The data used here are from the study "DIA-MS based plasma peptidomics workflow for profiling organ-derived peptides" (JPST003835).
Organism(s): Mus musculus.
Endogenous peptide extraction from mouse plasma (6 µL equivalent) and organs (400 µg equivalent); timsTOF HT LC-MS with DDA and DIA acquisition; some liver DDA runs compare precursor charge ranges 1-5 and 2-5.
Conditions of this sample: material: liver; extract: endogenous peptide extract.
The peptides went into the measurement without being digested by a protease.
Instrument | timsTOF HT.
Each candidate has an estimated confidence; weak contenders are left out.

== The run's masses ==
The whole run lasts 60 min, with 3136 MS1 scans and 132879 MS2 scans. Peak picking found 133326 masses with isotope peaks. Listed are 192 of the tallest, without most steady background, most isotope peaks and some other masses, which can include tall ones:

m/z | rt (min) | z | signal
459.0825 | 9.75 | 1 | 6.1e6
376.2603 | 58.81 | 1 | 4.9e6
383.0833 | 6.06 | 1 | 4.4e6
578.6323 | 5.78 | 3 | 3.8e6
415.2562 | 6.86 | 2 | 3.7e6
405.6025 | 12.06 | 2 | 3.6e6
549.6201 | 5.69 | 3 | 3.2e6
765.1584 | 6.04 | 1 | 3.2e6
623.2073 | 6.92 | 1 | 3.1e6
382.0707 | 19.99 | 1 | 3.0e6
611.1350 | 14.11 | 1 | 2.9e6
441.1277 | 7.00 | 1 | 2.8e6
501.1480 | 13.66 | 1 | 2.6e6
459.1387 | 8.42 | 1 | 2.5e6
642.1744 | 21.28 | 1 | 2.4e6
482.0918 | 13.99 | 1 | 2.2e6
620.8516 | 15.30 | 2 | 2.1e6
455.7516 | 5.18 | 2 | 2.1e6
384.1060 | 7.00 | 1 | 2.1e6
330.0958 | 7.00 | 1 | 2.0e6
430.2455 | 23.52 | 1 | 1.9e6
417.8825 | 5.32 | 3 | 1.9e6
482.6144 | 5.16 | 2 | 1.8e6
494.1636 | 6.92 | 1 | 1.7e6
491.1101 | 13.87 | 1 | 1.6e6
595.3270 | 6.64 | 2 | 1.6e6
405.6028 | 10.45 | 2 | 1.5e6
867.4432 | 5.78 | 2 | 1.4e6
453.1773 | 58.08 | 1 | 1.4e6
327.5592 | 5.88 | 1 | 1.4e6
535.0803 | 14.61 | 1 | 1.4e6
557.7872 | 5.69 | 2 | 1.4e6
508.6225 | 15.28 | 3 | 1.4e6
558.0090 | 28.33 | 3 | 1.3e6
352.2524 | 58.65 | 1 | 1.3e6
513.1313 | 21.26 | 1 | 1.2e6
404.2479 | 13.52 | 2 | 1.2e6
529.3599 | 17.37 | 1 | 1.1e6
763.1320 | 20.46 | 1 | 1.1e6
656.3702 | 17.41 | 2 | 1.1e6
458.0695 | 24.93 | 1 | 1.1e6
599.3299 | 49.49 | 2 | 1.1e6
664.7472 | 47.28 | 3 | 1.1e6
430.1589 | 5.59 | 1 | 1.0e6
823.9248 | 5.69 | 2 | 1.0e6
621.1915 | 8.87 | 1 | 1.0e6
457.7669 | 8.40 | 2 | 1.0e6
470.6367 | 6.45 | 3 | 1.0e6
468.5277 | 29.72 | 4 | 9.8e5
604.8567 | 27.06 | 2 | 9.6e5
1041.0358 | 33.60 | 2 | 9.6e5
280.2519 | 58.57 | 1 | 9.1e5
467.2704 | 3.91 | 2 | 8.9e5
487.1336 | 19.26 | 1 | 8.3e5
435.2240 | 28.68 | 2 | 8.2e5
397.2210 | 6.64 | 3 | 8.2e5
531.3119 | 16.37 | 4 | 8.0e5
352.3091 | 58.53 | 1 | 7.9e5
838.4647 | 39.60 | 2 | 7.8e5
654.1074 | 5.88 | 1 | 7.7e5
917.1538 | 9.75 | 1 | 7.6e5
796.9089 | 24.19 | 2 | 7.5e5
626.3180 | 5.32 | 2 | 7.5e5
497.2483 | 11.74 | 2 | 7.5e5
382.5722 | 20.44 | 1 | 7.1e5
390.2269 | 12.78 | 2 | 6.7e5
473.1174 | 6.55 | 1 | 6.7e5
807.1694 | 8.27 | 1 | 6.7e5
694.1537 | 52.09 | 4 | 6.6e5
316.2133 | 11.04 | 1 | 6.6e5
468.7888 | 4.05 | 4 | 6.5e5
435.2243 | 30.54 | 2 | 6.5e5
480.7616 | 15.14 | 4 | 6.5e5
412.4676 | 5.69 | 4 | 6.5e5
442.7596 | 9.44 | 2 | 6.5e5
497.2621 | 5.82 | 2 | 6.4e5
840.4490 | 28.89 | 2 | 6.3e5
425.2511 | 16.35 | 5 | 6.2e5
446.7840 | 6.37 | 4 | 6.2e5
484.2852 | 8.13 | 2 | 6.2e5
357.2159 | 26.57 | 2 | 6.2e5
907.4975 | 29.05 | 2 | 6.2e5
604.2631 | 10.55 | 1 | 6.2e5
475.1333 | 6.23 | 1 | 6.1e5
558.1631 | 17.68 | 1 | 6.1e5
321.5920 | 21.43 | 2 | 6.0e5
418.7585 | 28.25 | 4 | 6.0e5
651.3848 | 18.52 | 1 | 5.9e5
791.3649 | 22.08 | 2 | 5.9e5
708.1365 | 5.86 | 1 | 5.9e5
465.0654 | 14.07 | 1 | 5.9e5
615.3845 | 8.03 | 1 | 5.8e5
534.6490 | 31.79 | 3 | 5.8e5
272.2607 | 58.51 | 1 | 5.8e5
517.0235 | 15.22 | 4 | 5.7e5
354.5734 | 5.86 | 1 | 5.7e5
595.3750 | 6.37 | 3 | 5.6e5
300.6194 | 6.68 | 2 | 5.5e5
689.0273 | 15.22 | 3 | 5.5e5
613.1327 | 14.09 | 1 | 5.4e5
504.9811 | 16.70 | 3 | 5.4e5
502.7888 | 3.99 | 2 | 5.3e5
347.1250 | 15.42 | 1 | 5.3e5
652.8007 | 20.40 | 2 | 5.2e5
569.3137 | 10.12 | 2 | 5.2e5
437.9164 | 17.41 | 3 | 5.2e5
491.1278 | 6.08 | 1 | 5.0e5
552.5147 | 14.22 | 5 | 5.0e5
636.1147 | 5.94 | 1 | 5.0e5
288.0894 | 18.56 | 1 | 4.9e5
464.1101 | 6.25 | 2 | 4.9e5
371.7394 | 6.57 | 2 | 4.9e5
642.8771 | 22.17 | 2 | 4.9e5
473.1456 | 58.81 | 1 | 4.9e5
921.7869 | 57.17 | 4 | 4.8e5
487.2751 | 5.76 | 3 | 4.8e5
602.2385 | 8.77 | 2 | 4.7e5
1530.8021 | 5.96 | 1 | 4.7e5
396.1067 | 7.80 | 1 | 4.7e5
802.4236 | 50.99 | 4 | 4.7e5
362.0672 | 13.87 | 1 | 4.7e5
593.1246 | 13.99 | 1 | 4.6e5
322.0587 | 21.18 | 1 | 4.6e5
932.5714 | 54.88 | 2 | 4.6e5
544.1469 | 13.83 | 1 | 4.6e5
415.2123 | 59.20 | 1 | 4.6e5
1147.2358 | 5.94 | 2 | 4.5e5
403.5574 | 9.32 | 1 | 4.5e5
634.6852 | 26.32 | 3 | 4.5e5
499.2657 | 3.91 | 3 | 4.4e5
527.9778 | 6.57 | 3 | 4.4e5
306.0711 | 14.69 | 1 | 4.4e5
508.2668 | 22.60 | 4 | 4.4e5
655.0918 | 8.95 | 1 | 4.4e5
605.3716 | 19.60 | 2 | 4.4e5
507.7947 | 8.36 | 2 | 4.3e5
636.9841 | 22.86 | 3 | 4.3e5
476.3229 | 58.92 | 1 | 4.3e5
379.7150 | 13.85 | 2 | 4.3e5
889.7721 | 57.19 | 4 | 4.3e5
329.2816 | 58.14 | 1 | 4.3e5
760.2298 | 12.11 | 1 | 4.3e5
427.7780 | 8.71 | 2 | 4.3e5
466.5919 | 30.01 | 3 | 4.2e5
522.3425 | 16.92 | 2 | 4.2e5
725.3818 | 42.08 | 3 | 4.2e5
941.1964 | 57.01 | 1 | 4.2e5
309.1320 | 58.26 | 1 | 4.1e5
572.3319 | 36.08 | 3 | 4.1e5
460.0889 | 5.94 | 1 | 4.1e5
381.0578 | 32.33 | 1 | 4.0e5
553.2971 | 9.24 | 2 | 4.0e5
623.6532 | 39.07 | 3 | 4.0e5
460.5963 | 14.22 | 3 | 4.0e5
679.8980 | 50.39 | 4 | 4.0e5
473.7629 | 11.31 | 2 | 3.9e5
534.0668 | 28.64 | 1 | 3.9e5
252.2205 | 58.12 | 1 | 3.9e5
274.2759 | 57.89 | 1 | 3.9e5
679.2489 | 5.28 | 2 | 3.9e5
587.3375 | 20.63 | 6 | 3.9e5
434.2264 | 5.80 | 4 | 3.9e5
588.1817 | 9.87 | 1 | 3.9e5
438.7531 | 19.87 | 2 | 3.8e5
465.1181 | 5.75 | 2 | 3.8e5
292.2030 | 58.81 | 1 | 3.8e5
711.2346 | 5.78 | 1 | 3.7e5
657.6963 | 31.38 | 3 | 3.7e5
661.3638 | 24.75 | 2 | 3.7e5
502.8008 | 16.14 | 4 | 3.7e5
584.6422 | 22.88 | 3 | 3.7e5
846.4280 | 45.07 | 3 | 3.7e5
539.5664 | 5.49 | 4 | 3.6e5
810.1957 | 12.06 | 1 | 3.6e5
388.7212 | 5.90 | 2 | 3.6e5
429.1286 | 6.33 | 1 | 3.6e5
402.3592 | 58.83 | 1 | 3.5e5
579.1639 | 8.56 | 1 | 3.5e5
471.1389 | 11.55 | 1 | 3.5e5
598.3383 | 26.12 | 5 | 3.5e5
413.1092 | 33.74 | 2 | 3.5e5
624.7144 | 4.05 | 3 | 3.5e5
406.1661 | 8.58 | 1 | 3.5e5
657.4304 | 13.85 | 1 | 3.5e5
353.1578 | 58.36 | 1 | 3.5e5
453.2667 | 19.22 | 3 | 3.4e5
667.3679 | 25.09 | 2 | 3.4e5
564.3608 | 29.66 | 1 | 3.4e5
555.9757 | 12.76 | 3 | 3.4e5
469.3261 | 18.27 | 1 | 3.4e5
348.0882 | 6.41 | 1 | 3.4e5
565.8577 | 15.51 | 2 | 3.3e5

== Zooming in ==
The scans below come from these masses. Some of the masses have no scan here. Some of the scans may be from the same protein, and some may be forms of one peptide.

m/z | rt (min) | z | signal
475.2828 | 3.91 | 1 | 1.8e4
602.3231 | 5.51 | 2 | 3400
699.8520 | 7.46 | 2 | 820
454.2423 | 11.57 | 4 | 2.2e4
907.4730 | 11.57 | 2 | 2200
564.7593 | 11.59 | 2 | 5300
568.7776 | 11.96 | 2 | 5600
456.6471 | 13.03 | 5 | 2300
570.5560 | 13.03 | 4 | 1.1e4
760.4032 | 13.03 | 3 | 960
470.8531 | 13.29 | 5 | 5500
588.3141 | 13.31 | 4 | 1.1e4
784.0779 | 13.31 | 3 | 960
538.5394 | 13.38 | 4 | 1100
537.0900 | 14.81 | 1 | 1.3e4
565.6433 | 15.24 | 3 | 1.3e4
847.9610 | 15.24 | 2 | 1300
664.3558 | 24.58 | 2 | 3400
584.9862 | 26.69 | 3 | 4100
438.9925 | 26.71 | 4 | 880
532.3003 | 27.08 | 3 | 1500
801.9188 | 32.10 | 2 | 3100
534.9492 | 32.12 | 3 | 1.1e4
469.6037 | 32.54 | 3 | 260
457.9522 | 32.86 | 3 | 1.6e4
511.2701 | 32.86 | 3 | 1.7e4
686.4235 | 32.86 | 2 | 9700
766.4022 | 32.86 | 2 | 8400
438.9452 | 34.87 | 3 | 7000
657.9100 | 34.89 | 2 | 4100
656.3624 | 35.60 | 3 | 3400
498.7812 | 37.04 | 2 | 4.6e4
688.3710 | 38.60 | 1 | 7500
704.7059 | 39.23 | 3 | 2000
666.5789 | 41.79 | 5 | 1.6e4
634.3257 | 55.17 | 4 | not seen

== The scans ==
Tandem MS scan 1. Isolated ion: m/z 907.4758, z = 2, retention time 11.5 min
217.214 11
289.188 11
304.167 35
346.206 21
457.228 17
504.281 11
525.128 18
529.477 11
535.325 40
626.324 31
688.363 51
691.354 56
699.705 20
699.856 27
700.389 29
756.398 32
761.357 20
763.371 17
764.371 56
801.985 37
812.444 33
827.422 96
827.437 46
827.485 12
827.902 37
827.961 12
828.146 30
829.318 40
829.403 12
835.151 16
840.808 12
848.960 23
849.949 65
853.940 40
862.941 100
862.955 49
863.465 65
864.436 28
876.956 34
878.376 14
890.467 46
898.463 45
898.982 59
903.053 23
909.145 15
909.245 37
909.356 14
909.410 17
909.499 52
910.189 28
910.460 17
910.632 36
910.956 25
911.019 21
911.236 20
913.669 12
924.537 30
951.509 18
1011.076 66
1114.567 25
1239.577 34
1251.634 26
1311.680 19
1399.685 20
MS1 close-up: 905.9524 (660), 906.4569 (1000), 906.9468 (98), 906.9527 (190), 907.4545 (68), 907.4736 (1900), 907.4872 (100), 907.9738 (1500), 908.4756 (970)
Putative peptide: SKSLFHYRQYSAGKAA
Probability: 0.99
From: Carbamoyl-phosphate synthase [ammonia], mitochondrial (Cps1, Q8C196)
Peak labels:
- y3, 289.19
- y4, 346.21
- y6, 504.28
- y9, 951.51
- y10, 1114.57
- y11, 1251.63
- y11++, 626.32
- y12++, 699.86
- y13++, 756.40
- b6, 700.39
- b13++, 763.37
- b14++, 827.42
- b15++, 862.94
- y12-NH3++, 691.35
- b15-H2O++, 853.94
- parent-H2O++, 898.46

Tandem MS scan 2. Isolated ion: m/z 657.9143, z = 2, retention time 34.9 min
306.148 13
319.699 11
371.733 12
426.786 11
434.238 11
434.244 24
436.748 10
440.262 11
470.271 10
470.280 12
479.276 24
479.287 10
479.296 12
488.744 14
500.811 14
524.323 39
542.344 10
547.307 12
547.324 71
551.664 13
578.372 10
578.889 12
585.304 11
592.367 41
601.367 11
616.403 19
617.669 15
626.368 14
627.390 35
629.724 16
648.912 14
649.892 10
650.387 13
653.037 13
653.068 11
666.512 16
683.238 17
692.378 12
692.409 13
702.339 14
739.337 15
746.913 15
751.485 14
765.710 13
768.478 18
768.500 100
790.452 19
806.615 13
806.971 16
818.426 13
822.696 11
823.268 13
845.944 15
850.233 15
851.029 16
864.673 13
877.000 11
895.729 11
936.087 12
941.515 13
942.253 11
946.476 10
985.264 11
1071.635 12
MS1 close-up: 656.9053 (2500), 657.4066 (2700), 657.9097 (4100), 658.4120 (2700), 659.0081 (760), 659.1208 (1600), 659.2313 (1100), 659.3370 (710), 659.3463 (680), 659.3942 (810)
Putative peptide: TGFKIPQKGILI
Probability: 0.90
From: Carbamoyl-phosphate synthase [ammonia], mitochondrial (Cps1, Q8C196)
Peak labels:
- y7, 768.50
- b3, 306.15
- b4, 434.24
- b5, 547.32
- b9++, 479.28
- b11++, 592.37
- y7-NH3, 751.49
- b6-H2O, 626.37
- b9-H2O++, 470.27
- parent-H2O++, 648.91
- int PQKGI, 524.32

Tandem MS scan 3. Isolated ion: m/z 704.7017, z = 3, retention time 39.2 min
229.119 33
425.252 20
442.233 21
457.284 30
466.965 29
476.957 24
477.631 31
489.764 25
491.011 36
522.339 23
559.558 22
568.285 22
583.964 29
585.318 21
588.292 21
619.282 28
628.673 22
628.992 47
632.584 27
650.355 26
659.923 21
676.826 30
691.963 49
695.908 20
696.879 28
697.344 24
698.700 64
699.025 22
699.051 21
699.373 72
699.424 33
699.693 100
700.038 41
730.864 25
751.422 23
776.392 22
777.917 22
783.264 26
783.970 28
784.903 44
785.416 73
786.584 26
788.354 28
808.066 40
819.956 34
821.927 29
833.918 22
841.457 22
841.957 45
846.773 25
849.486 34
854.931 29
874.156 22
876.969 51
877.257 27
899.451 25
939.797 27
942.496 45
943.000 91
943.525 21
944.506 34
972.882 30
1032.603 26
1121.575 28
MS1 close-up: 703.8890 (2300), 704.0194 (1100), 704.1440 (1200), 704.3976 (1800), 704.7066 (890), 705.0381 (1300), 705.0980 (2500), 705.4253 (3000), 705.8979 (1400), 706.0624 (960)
Putative peptide: EVMAIGRTFEESFQKALR
Probability: 0.90
From: Carbamoyl-phosphate synthase [ammonia], mitochondrial (Cps1, Q8C196)
Peak labels:
- y7, 849.49
- y7++, 425.25
- y8++, 489.76
- y13++, 784.90
- y14++, 841.46
- y15++, 876.97
- y16++, 942.50
- b2, 229.12
- y13-NH3++, 776.39
- parent-H2O+++, 698.70
- parent-NH3+++, 699.03
- y14++ isotope, 841.96
- y16++ isotope, 943.00

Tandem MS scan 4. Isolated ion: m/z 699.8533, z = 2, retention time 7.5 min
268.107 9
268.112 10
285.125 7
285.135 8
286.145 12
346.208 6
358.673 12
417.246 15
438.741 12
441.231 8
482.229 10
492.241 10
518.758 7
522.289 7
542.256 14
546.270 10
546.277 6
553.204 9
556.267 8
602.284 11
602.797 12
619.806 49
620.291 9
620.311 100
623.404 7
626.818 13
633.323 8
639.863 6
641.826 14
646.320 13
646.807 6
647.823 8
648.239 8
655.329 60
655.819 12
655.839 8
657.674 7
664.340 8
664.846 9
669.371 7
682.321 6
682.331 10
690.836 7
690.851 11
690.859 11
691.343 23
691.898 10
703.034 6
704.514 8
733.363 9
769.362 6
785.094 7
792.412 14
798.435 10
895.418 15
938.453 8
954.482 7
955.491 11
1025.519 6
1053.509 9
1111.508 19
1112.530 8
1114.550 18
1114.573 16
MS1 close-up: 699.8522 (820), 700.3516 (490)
Against scan 1, the neutral mass is about 415.25 Da lighter. The peaks in common include that scan's y4 and y10. Shifted by that mass, divided by the ion's charge: scan 1's b6 to 285.14 (b2 here), b14++ to 619.81 (b10++ here), b15++ to 655.33 (b11++ here).
Putative peptide: FHYRQYSAGKAA
Probability: 0.99
From: Carbamoyl-phosphate synthase [ammonia], mitochondrial (Cps1, Q8C196)
Peak labels:
- y4, 346.21
- y5, 417.25
- y10, 1114.57
- b2, 285.14
- b6, 895.42
- b8, 1053.51
- b10++, 619.81
- b11++, 655.33
- b11-H2O++, 646.32
- b11-NH3++, 646.81
- parent-H2O++, 690.85
- parent-NH3++, 691.34

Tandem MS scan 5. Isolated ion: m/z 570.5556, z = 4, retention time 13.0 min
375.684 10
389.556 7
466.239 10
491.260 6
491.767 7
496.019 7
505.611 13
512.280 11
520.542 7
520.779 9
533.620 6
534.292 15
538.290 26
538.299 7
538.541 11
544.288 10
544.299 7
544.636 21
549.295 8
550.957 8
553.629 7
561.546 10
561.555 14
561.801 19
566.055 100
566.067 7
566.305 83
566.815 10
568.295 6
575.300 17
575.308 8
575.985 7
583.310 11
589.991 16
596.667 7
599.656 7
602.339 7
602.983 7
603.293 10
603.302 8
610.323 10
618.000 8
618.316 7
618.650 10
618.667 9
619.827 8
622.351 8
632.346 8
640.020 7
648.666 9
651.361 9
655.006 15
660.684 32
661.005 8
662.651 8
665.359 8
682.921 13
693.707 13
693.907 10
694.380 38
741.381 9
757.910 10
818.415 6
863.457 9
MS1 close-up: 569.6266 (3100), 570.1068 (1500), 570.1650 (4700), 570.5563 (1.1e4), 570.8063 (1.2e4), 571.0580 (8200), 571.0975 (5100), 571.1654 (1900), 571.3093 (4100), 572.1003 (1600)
Putative peptide: EAVQKSRTVDSKSLFHYRQ
Probability: 0.99
From: Carbamoyl-phosphate synthase [ammonia], mitochondrial (Cps1, Q8C196)
Peak labels:
- y3, 466.24
- y4, 603.30
- y5++, 375.68
- y6, 863.46
- y9++, 583.31
- y14+++, 575.30
- y15+++, 618.00
- y16+++, 660.68
- y17+++, 693.71
- y18++++, 538.29
- b12++, 665.36
- b5-H2O, 538.30
- b9-NH3++, 491.77
- parent-H2O++++, 566.06
- y18++++ isotope, 538.54
- parent-H2O++++ isotope, 566.31

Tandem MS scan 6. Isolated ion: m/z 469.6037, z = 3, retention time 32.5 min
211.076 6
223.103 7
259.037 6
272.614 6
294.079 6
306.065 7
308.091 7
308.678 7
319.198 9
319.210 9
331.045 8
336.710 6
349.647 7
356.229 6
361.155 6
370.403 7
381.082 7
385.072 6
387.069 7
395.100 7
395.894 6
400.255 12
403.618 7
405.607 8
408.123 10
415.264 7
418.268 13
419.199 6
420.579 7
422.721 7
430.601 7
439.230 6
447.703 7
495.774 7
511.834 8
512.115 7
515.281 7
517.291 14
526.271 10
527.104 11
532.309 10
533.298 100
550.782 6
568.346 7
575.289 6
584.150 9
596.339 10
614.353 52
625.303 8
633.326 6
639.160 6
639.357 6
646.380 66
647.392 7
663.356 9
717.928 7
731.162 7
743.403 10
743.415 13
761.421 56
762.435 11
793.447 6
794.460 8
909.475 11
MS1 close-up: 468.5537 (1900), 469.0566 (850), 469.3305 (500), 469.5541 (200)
Putative peptide: KTLGVDFIDVATK
Probability: 0.99
From: Carbamoyl-phosphate synthase [ammonia], mitochondrial (Cps1, Q8C196)
Peak labels:
- y3, 319.20
- y4, 418.27
- y5, 533.30
- y6, 646.38
- y7, 793.45
- b4, 400.26
- b6, 614.35
- b7, 761.42
- y5-H2O, 515.28
- b6-H2O, 596.34

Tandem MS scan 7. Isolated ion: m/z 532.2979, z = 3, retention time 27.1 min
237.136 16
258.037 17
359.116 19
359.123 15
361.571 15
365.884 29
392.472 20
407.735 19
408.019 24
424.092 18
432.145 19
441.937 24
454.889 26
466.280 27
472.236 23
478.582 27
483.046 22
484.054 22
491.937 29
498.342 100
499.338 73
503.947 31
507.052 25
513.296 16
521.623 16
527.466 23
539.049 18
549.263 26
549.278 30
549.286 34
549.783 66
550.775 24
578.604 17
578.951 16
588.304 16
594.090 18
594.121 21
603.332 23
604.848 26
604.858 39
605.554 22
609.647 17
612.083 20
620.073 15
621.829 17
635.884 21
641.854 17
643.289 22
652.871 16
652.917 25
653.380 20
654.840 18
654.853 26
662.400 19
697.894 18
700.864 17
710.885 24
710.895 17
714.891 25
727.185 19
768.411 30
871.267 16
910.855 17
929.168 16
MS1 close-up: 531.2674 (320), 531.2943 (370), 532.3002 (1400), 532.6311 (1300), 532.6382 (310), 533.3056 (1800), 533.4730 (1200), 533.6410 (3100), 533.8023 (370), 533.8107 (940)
Putative peptide: SWPRLRDADPILR
Probability: 0.60
From: Carbamoyl-phosphate synthase [ammonia], mitochondrial (Cps1, Q8C196), if the peptide is right
Peak labels:
- y4, 498.34
- b9++, 549.28
- b12++, 710.89
- y11-NH3++, 652.87

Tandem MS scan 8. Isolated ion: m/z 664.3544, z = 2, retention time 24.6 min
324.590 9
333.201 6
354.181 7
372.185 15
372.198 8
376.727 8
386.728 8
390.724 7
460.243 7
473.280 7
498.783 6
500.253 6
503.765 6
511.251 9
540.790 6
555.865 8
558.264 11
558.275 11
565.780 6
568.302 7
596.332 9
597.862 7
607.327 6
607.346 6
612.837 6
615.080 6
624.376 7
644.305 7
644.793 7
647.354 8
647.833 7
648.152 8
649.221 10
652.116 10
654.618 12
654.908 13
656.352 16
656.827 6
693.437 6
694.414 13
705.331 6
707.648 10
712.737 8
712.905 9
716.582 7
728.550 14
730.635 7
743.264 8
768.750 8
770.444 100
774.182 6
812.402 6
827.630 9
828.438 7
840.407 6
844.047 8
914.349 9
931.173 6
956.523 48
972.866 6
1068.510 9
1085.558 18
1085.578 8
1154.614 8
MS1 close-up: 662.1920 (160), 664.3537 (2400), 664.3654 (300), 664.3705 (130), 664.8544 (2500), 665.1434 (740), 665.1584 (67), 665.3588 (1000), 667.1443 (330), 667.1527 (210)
Putative peptide: NKEWPANLDLK
Probability: 0.99
From: Carbamoyl-phosphate synthase [ammonia], mitochondrial (Cps1, Q8C196)
Peak labels:
- y7, 770.44
- y8, 956.52
- y9, 1085.56
- y10++, 607.33
- b3, 372.19
- b4, 558.26
- b7, 840.41
- b9, 1068.51
- y6-NH3, 656.35
- b3-H2O, 354.18
- a7, 812.40
- int PANLD, 511.25

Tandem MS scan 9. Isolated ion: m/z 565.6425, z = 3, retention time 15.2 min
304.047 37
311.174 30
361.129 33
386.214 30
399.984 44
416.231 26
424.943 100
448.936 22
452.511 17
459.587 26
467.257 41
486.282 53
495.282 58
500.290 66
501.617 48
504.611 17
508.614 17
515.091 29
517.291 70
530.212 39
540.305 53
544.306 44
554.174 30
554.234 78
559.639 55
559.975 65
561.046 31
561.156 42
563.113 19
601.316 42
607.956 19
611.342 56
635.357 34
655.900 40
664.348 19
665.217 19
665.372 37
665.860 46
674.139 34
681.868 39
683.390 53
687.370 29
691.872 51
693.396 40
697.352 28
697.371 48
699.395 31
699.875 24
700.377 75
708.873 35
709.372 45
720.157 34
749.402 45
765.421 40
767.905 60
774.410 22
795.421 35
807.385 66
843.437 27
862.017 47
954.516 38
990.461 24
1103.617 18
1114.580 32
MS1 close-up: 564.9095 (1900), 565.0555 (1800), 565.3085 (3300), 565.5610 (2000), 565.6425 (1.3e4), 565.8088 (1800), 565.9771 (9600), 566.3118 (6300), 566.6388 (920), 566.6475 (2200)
Putative peptide: EAVQKSRTVDSKSLF
Probability: 0.99
From: Carbamoyl-phosphate synthase [ammonia], mitochondrial (Cps1, Q8C196)
Peak labels:
- y7, 795.42
- b9++, 500.29
- b10, 1114.58
- b11++, 601.32
- b12++, 665.37
- b13++, 708.87
- b14++, 765.42
- b13-H2O++, 699.88
- parent-H2O+++, 559.64
- parent-NH3+++, 559.98
- b13++ isotope, 709.37

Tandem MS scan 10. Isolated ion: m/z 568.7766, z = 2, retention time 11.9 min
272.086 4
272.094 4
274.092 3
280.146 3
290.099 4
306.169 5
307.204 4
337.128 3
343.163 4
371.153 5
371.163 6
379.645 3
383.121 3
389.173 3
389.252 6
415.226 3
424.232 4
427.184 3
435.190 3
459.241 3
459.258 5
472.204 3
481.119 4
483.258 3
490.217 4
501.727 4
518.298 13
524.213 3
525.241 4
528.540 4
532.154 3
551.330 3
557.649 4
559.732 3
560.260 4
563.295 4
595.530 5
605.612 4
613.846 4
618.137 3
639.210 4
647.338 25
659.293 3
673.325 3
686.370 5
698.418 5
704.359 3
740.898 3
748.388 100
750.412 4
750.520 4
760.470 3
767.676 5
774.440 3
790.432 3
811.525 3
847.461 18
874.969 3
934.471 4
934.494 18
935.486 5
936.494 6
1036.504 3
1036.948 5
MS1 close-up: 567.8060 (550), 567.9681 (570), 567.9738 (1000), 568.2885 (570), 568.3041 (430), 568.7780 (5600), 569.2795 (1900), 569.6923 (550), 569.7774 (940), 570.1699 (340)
Putative peptide: SDSVTEETLR
Probability: 0.99
From: Carbamoyl-phosphate synthase [ammonia], mitochondrial (Cps1, Q8C196)
Peak labels:
- y3, 389.25
- y4, 518.30
- y5, 647.34
- y6, 748.39
- y7, 847.46
- y7++, 424.23
- y8, 934.49
- b3, 290.10
- b4, 389.17
- b5, 490.22
- y7-H2O++, 415.23
- y8-NH3++, 459.24
- b3-H2O, 272.09
- b4-H2O, 371.15
- b5-H2O, 472.20
- parent-NH3++, 560.26

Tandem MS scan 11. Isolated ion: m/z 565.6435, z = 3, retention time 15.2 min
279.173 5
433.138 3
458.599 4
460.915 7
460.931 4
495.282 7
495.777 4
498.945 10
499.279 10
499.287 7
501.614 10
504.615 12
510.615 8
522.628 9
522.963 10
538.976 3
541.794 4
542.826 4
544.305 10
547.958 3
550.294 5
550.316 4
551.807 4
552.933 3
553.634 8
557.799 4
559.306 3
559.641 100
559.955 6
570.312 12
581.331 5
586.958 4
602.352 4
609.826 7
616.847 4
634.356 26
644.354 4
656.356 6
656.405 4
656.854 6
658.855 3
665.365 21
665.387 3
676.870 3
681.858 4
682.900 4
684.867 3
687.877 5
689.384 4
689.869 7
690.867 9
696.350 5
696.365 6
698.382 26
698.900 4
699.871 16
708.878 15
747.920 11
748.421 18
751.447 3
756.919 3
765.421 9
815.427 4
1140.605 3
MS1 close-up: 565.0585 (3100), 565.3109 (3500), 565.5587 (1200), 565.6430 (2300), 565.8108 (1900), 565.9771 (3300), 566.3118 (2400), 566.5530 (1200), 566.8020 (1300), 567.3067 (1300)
Same precursor as scan 9 and at about the same time. The peaks in common include scan 9's b12++, b13++ and b14++.
Putative peptide: EAVQKSRTVDSKSLF
Probability: 0.99
From: Carbamoyl-phosphate synthase [ammonia], mitochondrial (Cps1, Q8C196)
Peak labels:
- y2, 279.17
- y5, 581.33
- y10++, 570.31
- y11++, 634.36
- y12++, 698.38
- y13++, 747.92
- y14+++, 522.63
- b10++, 557.80
- b12++, 665.37
- b13++, 708.88
- b14++, 765.42
- y12-H2O++, 689.38
- y12-NH3++, 689.87
- b12-H2O++, 656.36
- b12-NH3++, 656.85
- b13-H2O++, 699.87
- parent-H2O+++, 559.64
- y14+++ isotope, 522.96
- y13++ isotope, 748.42

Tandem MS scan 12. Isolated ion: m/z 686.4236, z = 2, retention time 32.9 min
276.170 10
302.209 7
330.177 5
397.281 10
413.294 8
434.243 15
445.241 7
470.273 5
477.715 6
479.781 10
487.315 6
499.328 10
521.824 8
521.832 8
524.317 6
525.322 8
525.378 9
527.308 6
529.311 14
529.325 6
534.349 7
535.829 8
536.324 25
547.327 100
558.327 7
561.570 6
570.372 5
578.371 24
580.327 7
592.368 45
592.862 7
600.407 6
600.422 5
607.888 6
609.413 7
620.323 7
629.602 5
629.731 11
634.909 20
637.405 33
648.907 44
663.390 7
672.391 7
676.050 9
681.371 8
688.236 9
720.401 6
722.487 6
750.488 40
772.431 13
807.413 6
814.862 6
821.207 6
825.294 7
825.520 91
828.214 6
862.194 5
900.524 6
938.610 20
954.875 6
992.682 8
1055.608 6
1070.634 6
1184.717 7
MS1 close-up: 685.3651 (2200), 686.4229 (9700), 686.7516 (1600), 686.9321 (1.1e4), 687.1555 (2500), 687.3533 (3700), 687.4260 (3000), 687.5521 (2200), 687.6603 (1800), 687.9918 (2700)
Against scan 2, this peptide measures about 57.02 Da heavier. Shared peaks include scan 2's b4, b5 and b11++. Shifted by that mass: scan 2's y7 to 825.52 (y8 here).
Putative peptide: TGFKIPQKGILIG
Probability: 0.99
From: Carbamoyl-phosphate synthase [ammonia], mitochondrial (Cps1, Q8C196)
Peak labels:
- y3, 302.21
- y6, 600.41
- y8, 825.52
- y9, 938.61
- b4, 434.24
- b5, 547.33
- b7, 772.43
- b8, 900.52
- b10, 1070.63
- b10++, 535.83
- b11++, 592.37
- b12++, 648.91
- y4-H2O, 397.28
- b5-H2O, 529.31
- b9-H2O++, 470.27
- b10-NH3++, 527.31
- int FK, 276.17
- int PQKGI, 524.32
- int PQKGIL, 637.41

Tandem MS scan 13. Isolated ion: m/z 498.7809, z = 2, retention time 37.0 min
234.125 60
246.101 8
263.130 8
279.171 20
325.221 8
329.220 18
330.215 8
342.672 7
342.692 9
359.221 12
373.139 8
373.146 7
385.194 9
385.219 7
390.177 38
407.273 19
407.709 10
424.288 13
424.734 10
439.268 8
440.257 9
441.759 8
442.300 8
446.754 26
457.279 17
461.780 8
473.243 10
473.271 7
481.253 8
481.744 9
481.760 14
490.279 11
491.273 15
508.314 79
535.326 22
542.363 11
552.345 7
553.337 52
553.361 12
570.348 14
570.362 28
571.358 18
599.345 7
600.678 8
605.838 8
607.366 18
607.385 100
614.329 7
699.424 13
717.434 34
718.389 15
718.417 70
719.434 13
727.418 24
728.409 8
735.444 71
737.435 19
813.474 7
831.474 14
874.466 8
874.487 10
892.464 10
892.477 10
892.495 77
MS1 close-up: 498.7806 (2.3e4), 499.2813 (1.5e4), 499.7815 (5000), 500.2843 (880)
Putative peptide: NFQVTKLF
Probability: 0.99
From: Carbamoyl-phosphate synthase [ammonia], mitochondrial (Cps1, Q8C196)
Peak labels:
- y2, 279.17
- y4, 508.31
- y5, 607.39
- y6, 735.44
- y7++, 441.76
- b3, 390.18
- b6, 718.39
- b7, 831.47
- y6-H2O, 717.43
- y6-NH3, 718.42
- y6-H2O++, 359.22
- a2, 234.13
- int VTK, 329.22
- int VTKL, 442.30
- int QVTK, 457.28

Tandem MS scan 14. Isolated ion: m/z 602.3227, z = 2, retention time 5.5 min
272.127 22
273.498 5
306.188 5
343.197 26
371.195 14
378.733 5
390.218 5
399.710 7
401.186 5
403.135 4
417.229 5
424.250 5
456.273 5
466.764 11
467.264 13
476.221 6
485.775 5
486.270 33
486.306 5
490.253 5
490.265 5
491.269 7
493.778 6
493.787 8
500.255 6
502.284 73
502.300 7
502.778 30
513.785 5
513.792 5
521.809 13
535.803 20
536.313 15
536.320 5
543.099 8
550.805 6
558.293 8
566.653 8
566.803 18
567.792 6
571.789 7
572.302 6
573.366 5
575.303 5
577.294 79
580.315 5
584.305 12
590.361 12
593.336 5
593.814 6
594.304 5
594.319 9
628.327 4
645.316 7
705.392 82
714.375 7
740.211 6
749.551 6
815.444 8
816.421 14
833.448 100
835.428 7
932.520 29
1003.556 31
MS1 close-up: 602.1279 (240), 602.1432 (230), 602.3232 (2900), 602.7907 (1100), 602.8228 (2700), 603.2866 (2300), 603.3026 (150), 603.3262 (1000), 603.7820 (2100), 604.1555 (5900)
Putative peptide: AEAVQKSRTVD
Probability: 0.99
From: Carbamoyl-phosphate synthase [ammonia], mitochondrial (Cps1, Q8C196)
Peak labels:
- y4, 490.27
- y5, 577.29
- y6, 705.39
- y7, 833.45
- y7++, 417.23
- y8, 932.52
- y8++, 466.76
- y9, 1003.56
- y9++, 502.28
- y10++, 566.80
- b3, 272.13
- b4, 371.20
- b7, 714.38
- b9++, 486.27
- b10++, 535.80
- y7-H2O, 815.44
- y7-NH3, 816.42
- y10-NH3++, 558.29
- a4, 343.20
- parent-NH3++, 593.81

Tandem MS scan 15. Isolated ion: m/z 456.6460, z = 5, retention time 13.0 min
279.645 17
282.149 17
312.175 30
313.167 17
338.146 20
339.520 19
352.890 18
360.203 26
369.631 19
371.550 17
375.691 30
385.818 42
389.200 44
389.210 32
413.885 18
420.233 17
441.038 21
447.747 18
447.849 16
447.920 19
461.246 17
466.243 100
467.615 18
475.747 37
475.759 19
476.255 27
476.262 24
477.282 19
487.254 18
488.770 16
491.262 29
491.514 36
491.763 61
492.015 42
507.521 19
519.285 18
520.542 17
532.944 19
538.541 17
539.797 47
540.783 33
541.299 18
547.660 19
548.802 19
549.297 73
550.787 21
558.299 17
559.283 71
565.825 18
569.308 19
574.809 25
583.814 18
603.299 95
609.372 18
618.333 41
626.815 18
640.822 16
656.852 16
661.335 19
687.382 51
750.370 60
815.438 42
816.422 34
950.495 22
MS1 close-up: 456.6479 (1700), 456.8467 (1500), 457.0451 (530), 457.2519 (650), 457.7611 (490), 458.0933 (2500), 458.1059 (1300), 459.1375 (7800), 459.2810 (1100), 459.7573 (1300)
The same neutral mass as scan 5, at another charge and at about the same time. Shared peaks include scan 5's y3, y4 and y5++.
Putative peptide: EAVQKSRTVDSKSLFHYRQ
Probability: 0.90
From: Carbamoyl-phosphate synthase [ammonia], mitochondrial (Cps1, Q8C196)
Peak labels:
- y3, 466.24
- y4, 603.30
- y5, 750.37
- y5++, 375.69
- y7, 950.50
- y7++, 475.75
- y8++, 539.80
- y8+++, 360.20
- y9+++, 389.21
- y10++, 640.82
- b3-H2O, 282.15
- b6-H2O++, 313.17
- b9-NH3++, 491.76
- b12-NH3++, 656.85

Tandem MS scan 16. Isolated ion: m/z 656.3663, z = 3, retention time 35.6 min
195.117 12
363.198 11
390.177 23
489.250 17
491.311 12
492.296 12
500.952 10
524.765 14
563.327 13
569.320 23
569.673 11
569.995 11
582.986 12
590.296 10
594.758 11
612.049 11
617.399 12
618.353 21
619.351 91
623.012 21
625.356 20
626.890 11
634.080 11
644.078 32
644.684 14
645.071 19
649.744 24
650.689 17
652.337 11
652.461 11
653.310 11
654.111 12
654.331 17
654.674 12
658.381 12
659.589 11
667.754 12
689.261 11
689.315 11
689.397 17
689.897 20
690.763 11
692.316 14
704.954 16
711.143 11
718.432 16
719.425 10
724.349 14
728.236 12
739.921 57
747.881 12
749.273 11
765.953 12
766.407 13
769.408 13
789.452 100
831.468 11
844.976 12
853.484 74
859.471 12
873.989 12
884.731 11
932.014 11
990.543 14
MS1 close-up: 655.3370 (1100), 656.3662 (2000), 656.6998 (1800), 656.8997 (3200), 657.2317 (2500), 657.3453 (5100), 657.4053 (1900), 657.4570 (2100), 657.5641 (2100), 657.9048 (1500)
Putative peptide: NFQVTKLFAEAVQKSRT
Probability: 0.99
From: Carbamoyl-phosphate synthase [ammonia], mitochondrial (Cps1, Q8C196)
Peak labels:
- y3, 363.20
- y5, 619.35
- y6, 718.43
- y7, 789.45
- y11++, 625.36
- y12++, 689.40
- y13++, 739.92
- y15++, 853.48
- b3, 390.18
- b4, 489.25
- b5, 590.30
- b7, 831.47
- y15-NH3++, 844.98
- parent-NH3+++, 650.69
- y12++ isotope, 689.90

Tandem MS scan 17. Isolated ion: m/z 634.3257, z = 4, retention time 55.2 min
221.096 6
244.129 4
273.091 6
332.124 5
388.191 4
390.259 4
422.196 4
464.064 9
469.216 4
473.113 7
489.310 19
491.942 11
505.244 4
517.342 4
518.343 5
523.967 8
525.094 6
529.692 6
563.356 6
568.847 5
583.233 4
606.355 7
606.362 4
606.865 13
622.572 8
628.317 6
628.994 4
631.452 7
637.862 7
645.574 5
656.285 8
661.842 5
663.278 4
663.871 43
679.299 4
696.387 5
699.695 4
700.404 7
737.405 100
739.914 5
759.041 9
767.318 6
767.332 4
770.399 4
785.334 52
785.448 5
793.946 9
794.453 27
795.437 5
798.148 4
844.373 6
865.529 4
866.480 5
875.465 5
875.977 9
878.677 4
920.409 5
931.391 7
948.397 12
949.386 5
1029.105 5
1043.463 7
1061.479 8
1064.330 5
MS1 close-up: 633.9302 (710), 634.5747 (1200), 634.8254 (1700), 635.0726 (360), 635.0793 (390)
Putative peptide: SPGPTDTEYLFDSFFSLIKKGKG
Probability: 0.90
From: Carbamoyl-phosphate synthase [ammonia], mitochondrial (Cps1, Q8C196)
Peak labels:
- y5, 517.34
- y9++, 489.31
- y11++, 606.36
- y12++, 663.87
- y13++, 737.41
- y13+++, 491.94
- y14++, 793.95
- y15++, 875.47
- b7, 656.29
- b8, 785.33
- b9, 948.40
- b10, 1061.48
- y3-NH3, 244.13
- y14-NH3++, 785.45
- y15-H2O++, 866.48
- b5-H2O, 422.20
- b8-H2O, 767.32
- b10-H2O, 1043.46

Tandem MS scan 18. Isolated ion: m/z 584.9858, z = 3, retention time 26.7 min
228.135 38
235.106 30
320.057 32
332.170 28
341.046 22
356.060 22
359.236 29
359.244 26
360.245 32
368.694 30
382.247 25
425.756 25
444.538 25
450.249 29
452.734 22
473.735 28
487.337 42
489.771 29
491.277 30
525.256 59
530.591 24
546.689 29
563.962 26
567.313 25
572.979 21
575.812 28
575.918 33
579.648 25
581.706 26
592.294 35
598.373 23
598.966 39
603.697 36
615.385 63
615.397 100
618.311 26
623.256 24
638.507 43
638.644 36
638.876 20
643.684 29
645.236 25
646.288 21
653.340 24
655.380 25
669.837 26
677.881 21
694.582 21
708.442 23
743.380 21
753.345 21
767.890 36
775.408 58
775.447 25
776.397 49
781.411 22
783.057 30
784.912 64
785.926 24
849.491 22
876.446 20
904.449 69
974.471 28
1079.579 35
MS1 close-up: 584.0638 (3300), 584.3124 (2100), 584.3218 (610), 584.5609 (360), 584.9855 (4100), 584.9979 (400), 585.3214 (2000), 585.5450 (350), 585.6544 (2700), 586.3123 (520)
Against scan 3, the neutral mass is about 359.15 Da lighter. Shared peaks include scan 3's y7, y8++ and y13++.
Putative peptide: AIGRTFEESFQKALR
Probability: 0.90
From: Carbamoyl-phosphate synthase [ammonia], mitochondrial (Cps1, Q8C196)
Peak labels:
- y3, 359.24
- y4, 487.34
- y5, 615.40
- y7, 849.49
- y8++, 489.77
- y13++, 784.91
- b7, 775.41
- b8, 904.45
- b8++, 452.73
- y5-NH3, 598.37
- y11-NH3++, 669.84
- y13-NH3++, 776.40
- b9-NH3, 974.47
- b14-NH3++, 781.41

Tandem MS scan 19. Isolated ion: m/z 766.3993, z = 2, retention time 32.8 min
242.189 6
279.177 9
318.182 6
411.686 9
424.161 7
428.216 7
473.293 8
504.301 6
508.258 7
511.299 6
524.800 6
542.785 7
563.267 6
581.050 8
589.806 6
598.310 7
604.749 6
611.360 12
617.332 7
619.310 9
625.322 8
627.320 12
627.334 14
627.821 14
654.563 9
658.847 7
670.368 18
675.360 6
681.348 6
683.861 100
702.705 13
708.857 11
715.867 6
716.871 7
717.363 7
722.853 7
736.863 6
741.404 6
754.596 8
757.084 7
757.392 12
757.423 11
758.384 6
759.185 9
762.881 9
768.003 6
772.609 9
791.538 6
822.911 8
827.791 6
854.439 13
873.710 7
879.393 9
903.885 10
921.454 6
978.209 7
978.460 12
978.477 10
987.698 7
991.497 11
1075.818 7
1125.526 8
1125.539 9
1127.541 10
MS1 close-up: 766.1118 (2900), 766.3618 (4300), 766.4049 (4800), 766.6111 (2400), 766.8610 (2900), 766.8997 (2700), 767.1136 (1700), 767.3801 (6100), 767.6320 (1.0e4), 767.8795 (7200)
Putative peptide: VAEQLHNEGFKLF
Probability: 0.99
From: Carbamoyl-phosphate synthase [ammonia], mitochondrial (Cps1, Q8C196)
Peak labels:
- y5, 611.36
- y7, 854.44
- y8, 991.50
- y11++, 681.35
- y12++, 716.87
- b4, 428.22
- b8, 921.45
- b9, 978.46
- b10, 1125.54
- b10++, 563.27
- b11++, 627.32
- b12++, 683.86
- parent-H2O++, 757.39
- b11++ isotope, 627.82

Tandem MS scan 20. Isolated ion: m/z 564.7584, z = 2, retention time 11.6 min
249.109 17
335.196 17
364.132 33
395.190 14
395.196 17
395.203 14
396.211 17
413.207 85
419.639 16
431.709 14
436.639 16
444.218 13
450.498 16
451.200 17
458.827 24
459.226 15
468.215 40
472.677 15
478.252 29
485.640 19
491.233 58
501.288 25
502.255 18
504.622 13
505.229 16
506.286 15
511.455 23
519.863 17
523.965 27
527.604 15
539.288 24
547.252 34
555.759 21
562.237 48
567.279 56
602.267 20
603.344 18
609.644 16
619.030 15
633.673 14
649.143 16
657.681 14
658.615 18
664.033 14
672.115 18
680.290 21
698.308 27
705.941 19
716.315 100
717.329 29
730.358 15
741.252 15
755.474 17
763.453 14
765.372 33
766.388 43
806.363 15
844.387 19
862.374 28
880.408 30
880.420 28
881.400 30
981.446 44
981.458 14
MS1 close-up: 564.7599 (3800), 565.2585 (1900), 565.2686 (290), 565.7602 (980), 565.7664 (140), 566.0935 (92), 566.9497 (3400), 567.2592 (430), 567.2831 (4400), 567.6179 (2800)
Putative peptide: PEVSPGPTDTE
Probability: 0.99
From: Carbamoyl-phosphate synthase [ammonia], mitochondrial (Cps1, Q8C196)
Peak labels:
- y2, 249.11
- y3, 364.13
- y5, 562.24
- y7, 716.32
- b4, 413.21
- b6, 567.28
- b8, 765.37
- b9, 880.41
- b10, 981.45
- y7-H2O, 698.31
- b4-H2O, 395.19
- a6, 539.29
- parent-H2O++, 555.76

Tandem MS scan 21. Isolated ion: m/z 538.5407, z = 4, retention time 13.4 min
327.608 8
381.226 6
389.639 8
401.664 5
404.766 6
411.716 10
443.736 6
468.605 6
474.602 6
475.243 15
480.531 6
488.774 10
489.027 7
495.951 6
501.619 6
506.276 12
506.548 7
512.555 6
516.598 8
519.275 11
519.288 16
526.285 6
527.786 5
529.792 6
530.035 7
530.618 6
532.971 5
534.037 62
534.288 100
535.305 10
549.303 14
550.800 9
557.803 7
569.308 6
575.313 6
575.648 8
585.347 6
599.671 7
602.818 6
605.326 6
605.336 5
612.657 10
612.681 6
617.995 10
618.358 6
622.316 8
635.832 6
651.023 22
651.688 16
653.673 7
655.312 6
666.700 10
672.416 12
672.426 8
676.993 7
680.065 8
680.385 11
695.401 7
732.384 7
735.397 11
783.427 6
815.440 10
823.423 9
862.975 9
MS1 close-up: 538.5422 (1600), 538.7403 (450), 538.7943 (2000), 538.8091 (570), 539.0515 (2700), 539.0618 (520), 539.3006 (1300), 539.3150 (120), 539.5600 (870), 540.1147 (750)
Compared with scan 5, this peptide measures about 128.06 Da lighter. Shifted by that mass, divided by the ion's charge: scan 5's y4 to 475.24 (y3 here), y6 to 735.40 (y5 here), y9++ to 519.28 (y8++ here), y15+++ to 575.31 (y14+++ here), y16+++ to 618.00 (y15+++ here).
Putative peptide: EAVQKSRTVDSKSLFHYR
Probability: 0.99
From: Carbamoyl-phosphate synthase [ammonia], mitochondrial (Cps1, Q8C196)
Peak labels:
- y3, 475.24
- y4, 622.32
- y5, 735.40
- y6++, 411.72
- y8++, 519.28
- y14+++, 575.31
- y15+++, 618.00
- y16+++, 651.02
- y17++++, 506.28
- b10++, 557.80
- b16+++, 605.33
- parent-H2O++++, 534.04
- parent-NH3++++, 534.29
- y14+++ isotope, 575.65

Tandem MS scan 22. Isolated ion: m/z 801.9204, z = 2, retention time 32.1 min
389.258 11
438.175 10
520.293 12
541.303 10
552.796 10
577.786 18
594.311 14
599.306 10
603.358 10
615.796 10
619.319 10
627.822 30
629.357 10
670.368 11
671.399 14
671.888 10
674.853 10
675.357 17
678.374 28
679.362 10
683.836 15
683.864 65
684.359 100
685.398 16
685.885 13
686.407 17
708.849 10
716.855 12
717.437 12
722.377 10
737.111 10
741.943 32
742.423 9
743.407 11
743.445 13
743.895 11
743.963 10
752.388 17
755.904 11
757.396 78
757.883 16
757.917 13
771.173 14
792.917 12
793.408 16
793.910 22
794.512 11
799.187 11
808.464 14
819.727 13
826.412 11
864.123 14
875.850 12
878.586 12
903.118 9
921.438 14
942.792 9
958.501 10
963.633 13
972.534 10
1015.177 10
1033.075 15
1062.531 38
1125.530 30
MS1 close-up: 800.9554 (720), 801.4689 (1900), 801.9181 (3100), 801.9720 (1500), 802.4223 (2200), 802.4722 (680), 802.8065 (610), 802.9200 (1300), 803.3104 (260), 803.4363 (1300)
Relative to scan 19, this peptide measures about 71.04 Da heavier. The peaks in common include that scan's b8, b10 and b12++. Shifted by that mass, divided by the ion's charge: scan 19's y8 to 1062.53 (y9 here), y11++ to 716.86 (y12++ here), y12++ to 752.39 (y13++ here).
Putative peptide: VAEQLHNEGFKLFA
Probability: 0.99
From: Carbamoyl-phosphate synthase [ammonia], mitochondrial (Cps1, Q8C196)
Peak labels:
- y9, 1062.53
- y12++, 716.86
- y13++, 752.39
- b5, 541.30
- b8, 921.44
- b10, 1125.53
- b12++, 683.86
- b13++, 757.40
- b12-H2O++, 674.85
- b12-NH3++, 675.36
- parent-H2O++, 792.92
- parent-NH3++, 793.41
- int FKL, 389.26
- int HNEG, 438.18
- parent-NH3++ isotope, 793.91

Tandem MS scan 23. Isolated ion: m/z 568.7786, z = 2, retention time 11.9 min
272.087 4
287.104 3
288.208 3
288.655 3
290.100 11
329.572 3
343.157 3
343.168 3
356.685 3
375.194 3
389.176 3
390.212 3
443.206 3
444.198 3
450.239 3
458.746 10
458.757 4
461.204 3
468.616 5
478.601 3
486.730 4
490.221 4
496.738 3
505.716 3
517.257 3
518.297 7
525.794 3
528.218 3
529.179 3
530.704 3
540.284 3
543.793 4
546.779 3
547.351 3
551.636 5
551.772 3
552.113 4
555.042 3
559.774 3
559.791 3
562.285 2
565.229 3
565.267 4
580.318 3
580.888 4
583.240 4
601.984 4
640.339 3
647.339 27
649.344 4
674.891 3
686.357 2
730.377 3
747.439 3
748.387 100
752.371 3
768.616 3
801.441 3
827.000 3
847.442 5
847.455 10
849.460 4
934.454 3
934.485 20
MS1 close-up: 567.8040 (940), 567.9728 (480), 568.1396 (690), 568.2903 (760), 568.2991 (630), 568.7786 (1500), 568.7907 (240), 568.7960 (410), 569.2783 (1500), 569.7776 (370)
The same precursor as scan 10 and at about the same time. The peaks in common include scan 10's b3, b5, y4, y5, y6, y7 and y8.
Putative peptide: SDSVTEETLR
Probability: 0.99
From: Carbamoyl-phosphate synthase [ammonia], mitochondrial (Cps1, Q8C196)
Peak labels:
- y2, 288.21
- y4, 518.30
- y5, 647.34
- y6, 748.39
- y7, 847.46
- y8, 934.49
- b3, 290.10
- b5, 490.22
- y6-H2O, 730.38
- y8-H2O++, 458.75
- b3-H2O, 272.09
- parent-H2O++, 559.77

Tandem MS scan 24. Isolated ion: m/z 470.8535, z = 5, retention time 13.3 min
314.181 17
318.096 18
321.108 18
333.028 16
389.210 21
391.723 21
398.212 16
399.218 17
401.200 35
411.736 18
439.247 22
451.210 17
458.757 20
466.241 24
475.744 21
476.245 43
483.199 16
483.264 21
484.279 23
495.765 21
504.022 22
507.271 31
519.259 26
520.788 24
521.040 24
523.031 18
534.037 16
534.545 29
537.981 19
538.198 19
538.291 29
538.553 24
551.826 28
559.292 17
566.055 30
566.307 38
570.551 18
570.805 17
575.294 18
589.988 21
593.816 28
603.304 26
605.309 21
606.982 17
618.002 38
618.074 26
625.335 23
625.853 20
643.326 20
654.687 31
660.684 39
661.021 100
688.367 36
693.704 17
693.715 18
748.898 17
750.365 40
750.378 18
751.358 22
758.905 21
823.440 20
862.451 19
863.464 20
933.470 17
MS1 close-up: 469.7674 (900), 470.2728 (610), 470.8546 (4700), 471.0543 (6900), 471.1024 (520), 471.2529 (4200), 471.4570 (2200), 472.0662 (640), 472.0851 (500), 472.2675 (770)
Against scan 15, the neutral mass is about 71.04 Da heavier. Recurring here: that scan's y3, y4, y5, y7++ and y9+++.
Putative peptide: AEAVQKSRTVDSKSLFHYRQ
Probability: 0.99
From: Carbamoyl-phosphate synthase [ammonia], mitochondrial (Cps1, Q8C196)
Peak labels:
- y3, 466.24
- y4, 603.30
- y5, 750.37
- y6, 863.46
- y7++, 475.74
- y9+++, 389.21
- y14++, 862.45
- y14+++, 575.29
- y15+++, 618.00
- y16+++, 660.68
- y17+++, 693.70
- b6++, 314.18
- y7-NH3, 933.47

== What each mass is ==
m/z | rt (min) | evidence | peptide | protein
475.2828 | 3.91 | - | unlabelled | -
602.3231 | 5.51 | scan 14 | AEAVQKSRTVD | Cps1
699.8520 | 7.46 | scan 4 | FHYRQYSAGKAA | Cps1
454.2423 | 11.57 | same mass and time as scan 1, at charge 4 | SKSLFHYRQYSAGKAA | Cps1
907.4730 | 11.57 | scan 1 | SKSLFHYRQYSAGKAA | Cps1
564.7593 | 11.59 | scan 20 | PEVSPGPTDTE | Cps1
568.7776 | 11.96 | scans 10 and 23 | SDSVTEETLR | Cps1
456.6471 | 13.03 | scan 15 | EAVQKSRTVDSKSLFHYRQ | Cps1
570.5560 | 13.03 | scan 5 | EAVQKSRTVDSKSLFHYRQ | Cps1
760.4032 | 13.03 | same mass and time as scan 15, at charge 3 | EAVQKSRTVDSKSLFHYRQ | Cps1
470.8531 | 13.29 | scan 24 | AEAVQKSRTVDSKSLFHYRQ | Cps1
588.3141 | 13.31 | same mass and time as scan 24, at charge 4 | AEAVQKSRTVDSKSLFHYRQ | Cps1
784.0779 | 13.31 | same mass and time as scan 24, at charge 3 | AEAVQKSRTVDSKSLFHYRQ | Cps1
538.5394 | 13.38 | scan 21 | EAVQKSRTVDSKSLFHYR | Cps1
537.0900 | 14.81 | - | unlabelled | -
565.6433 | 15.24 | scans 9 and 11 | EAVQKSRTVDSKSLF | Cps1
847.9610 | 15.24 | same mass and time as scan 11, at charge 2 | EAVQKSRTVDSKSLF | Cps1
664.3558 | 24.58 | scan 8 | NKEWPANLDLK | Cps1
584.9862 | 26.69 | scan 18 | AIGRTFEESFQKALR | Cps1
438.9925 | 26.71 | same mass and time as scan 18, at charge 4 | AIGRTFEESFQKALR | Cps1
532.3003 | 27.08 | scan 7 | SWPRLRDADPILR (uncertain) | Cps1, if the peptide is right
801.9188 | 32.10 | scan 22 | VAEQLHNEGFKLFA | Cps1
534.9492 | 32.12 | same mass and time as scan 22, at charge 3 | VAEQLHNEGFKLFA | Cps1
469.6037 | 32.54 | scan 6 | KTLGVDFIDVATK | Cps1
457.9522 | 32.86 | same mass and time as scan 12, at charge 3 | TGFKIPQKGILIG | Cps1
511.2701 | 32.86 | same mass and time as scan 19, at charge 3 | VAEQLHNEGFKLF | Cps1
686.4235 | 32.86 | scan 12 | TGFKIPQKGILIG | Cps1
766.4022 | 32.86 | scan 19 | VAEQLHNEGFKLF | Cps1
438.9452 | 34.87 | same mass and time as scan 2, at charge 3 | TGFKIPQKGILI | Cps1
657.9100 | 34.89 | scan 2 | TGFKIPQKGILI | Cps1
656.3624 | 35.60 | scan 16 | NFQVTKLFAEAVQKSRT | Cps1
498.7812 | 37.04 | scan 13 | NFQVTKLF | Cps1
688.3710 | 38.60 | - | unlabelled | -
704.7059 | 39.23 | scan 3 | EVMAIGRTFEESFQKALR | Cps1
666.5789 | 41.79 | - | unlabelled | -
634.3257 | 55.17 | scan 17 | SPGPTDTEYLFDSFFSLIKKGKG | Cps1

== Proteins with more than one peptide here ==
- Scans 1, 2, 3, 4, 5, 6, 8, 9, 10, 11, 12, 13, 14, 15, 16, 17, 18, 19, 20, 21, 22, 23 and 24: 20 peptides of Carbamoyl-phosphate synthase [ammonia], mitochondrial (Cps1, Q8C196). These scans cover residues 378-403, 797-814, 830-840, 896-905, 1269-1281, 1353-1365, 1377-1390 and 1466-1500 of its 1500 residues. Scan 7 may belong here too.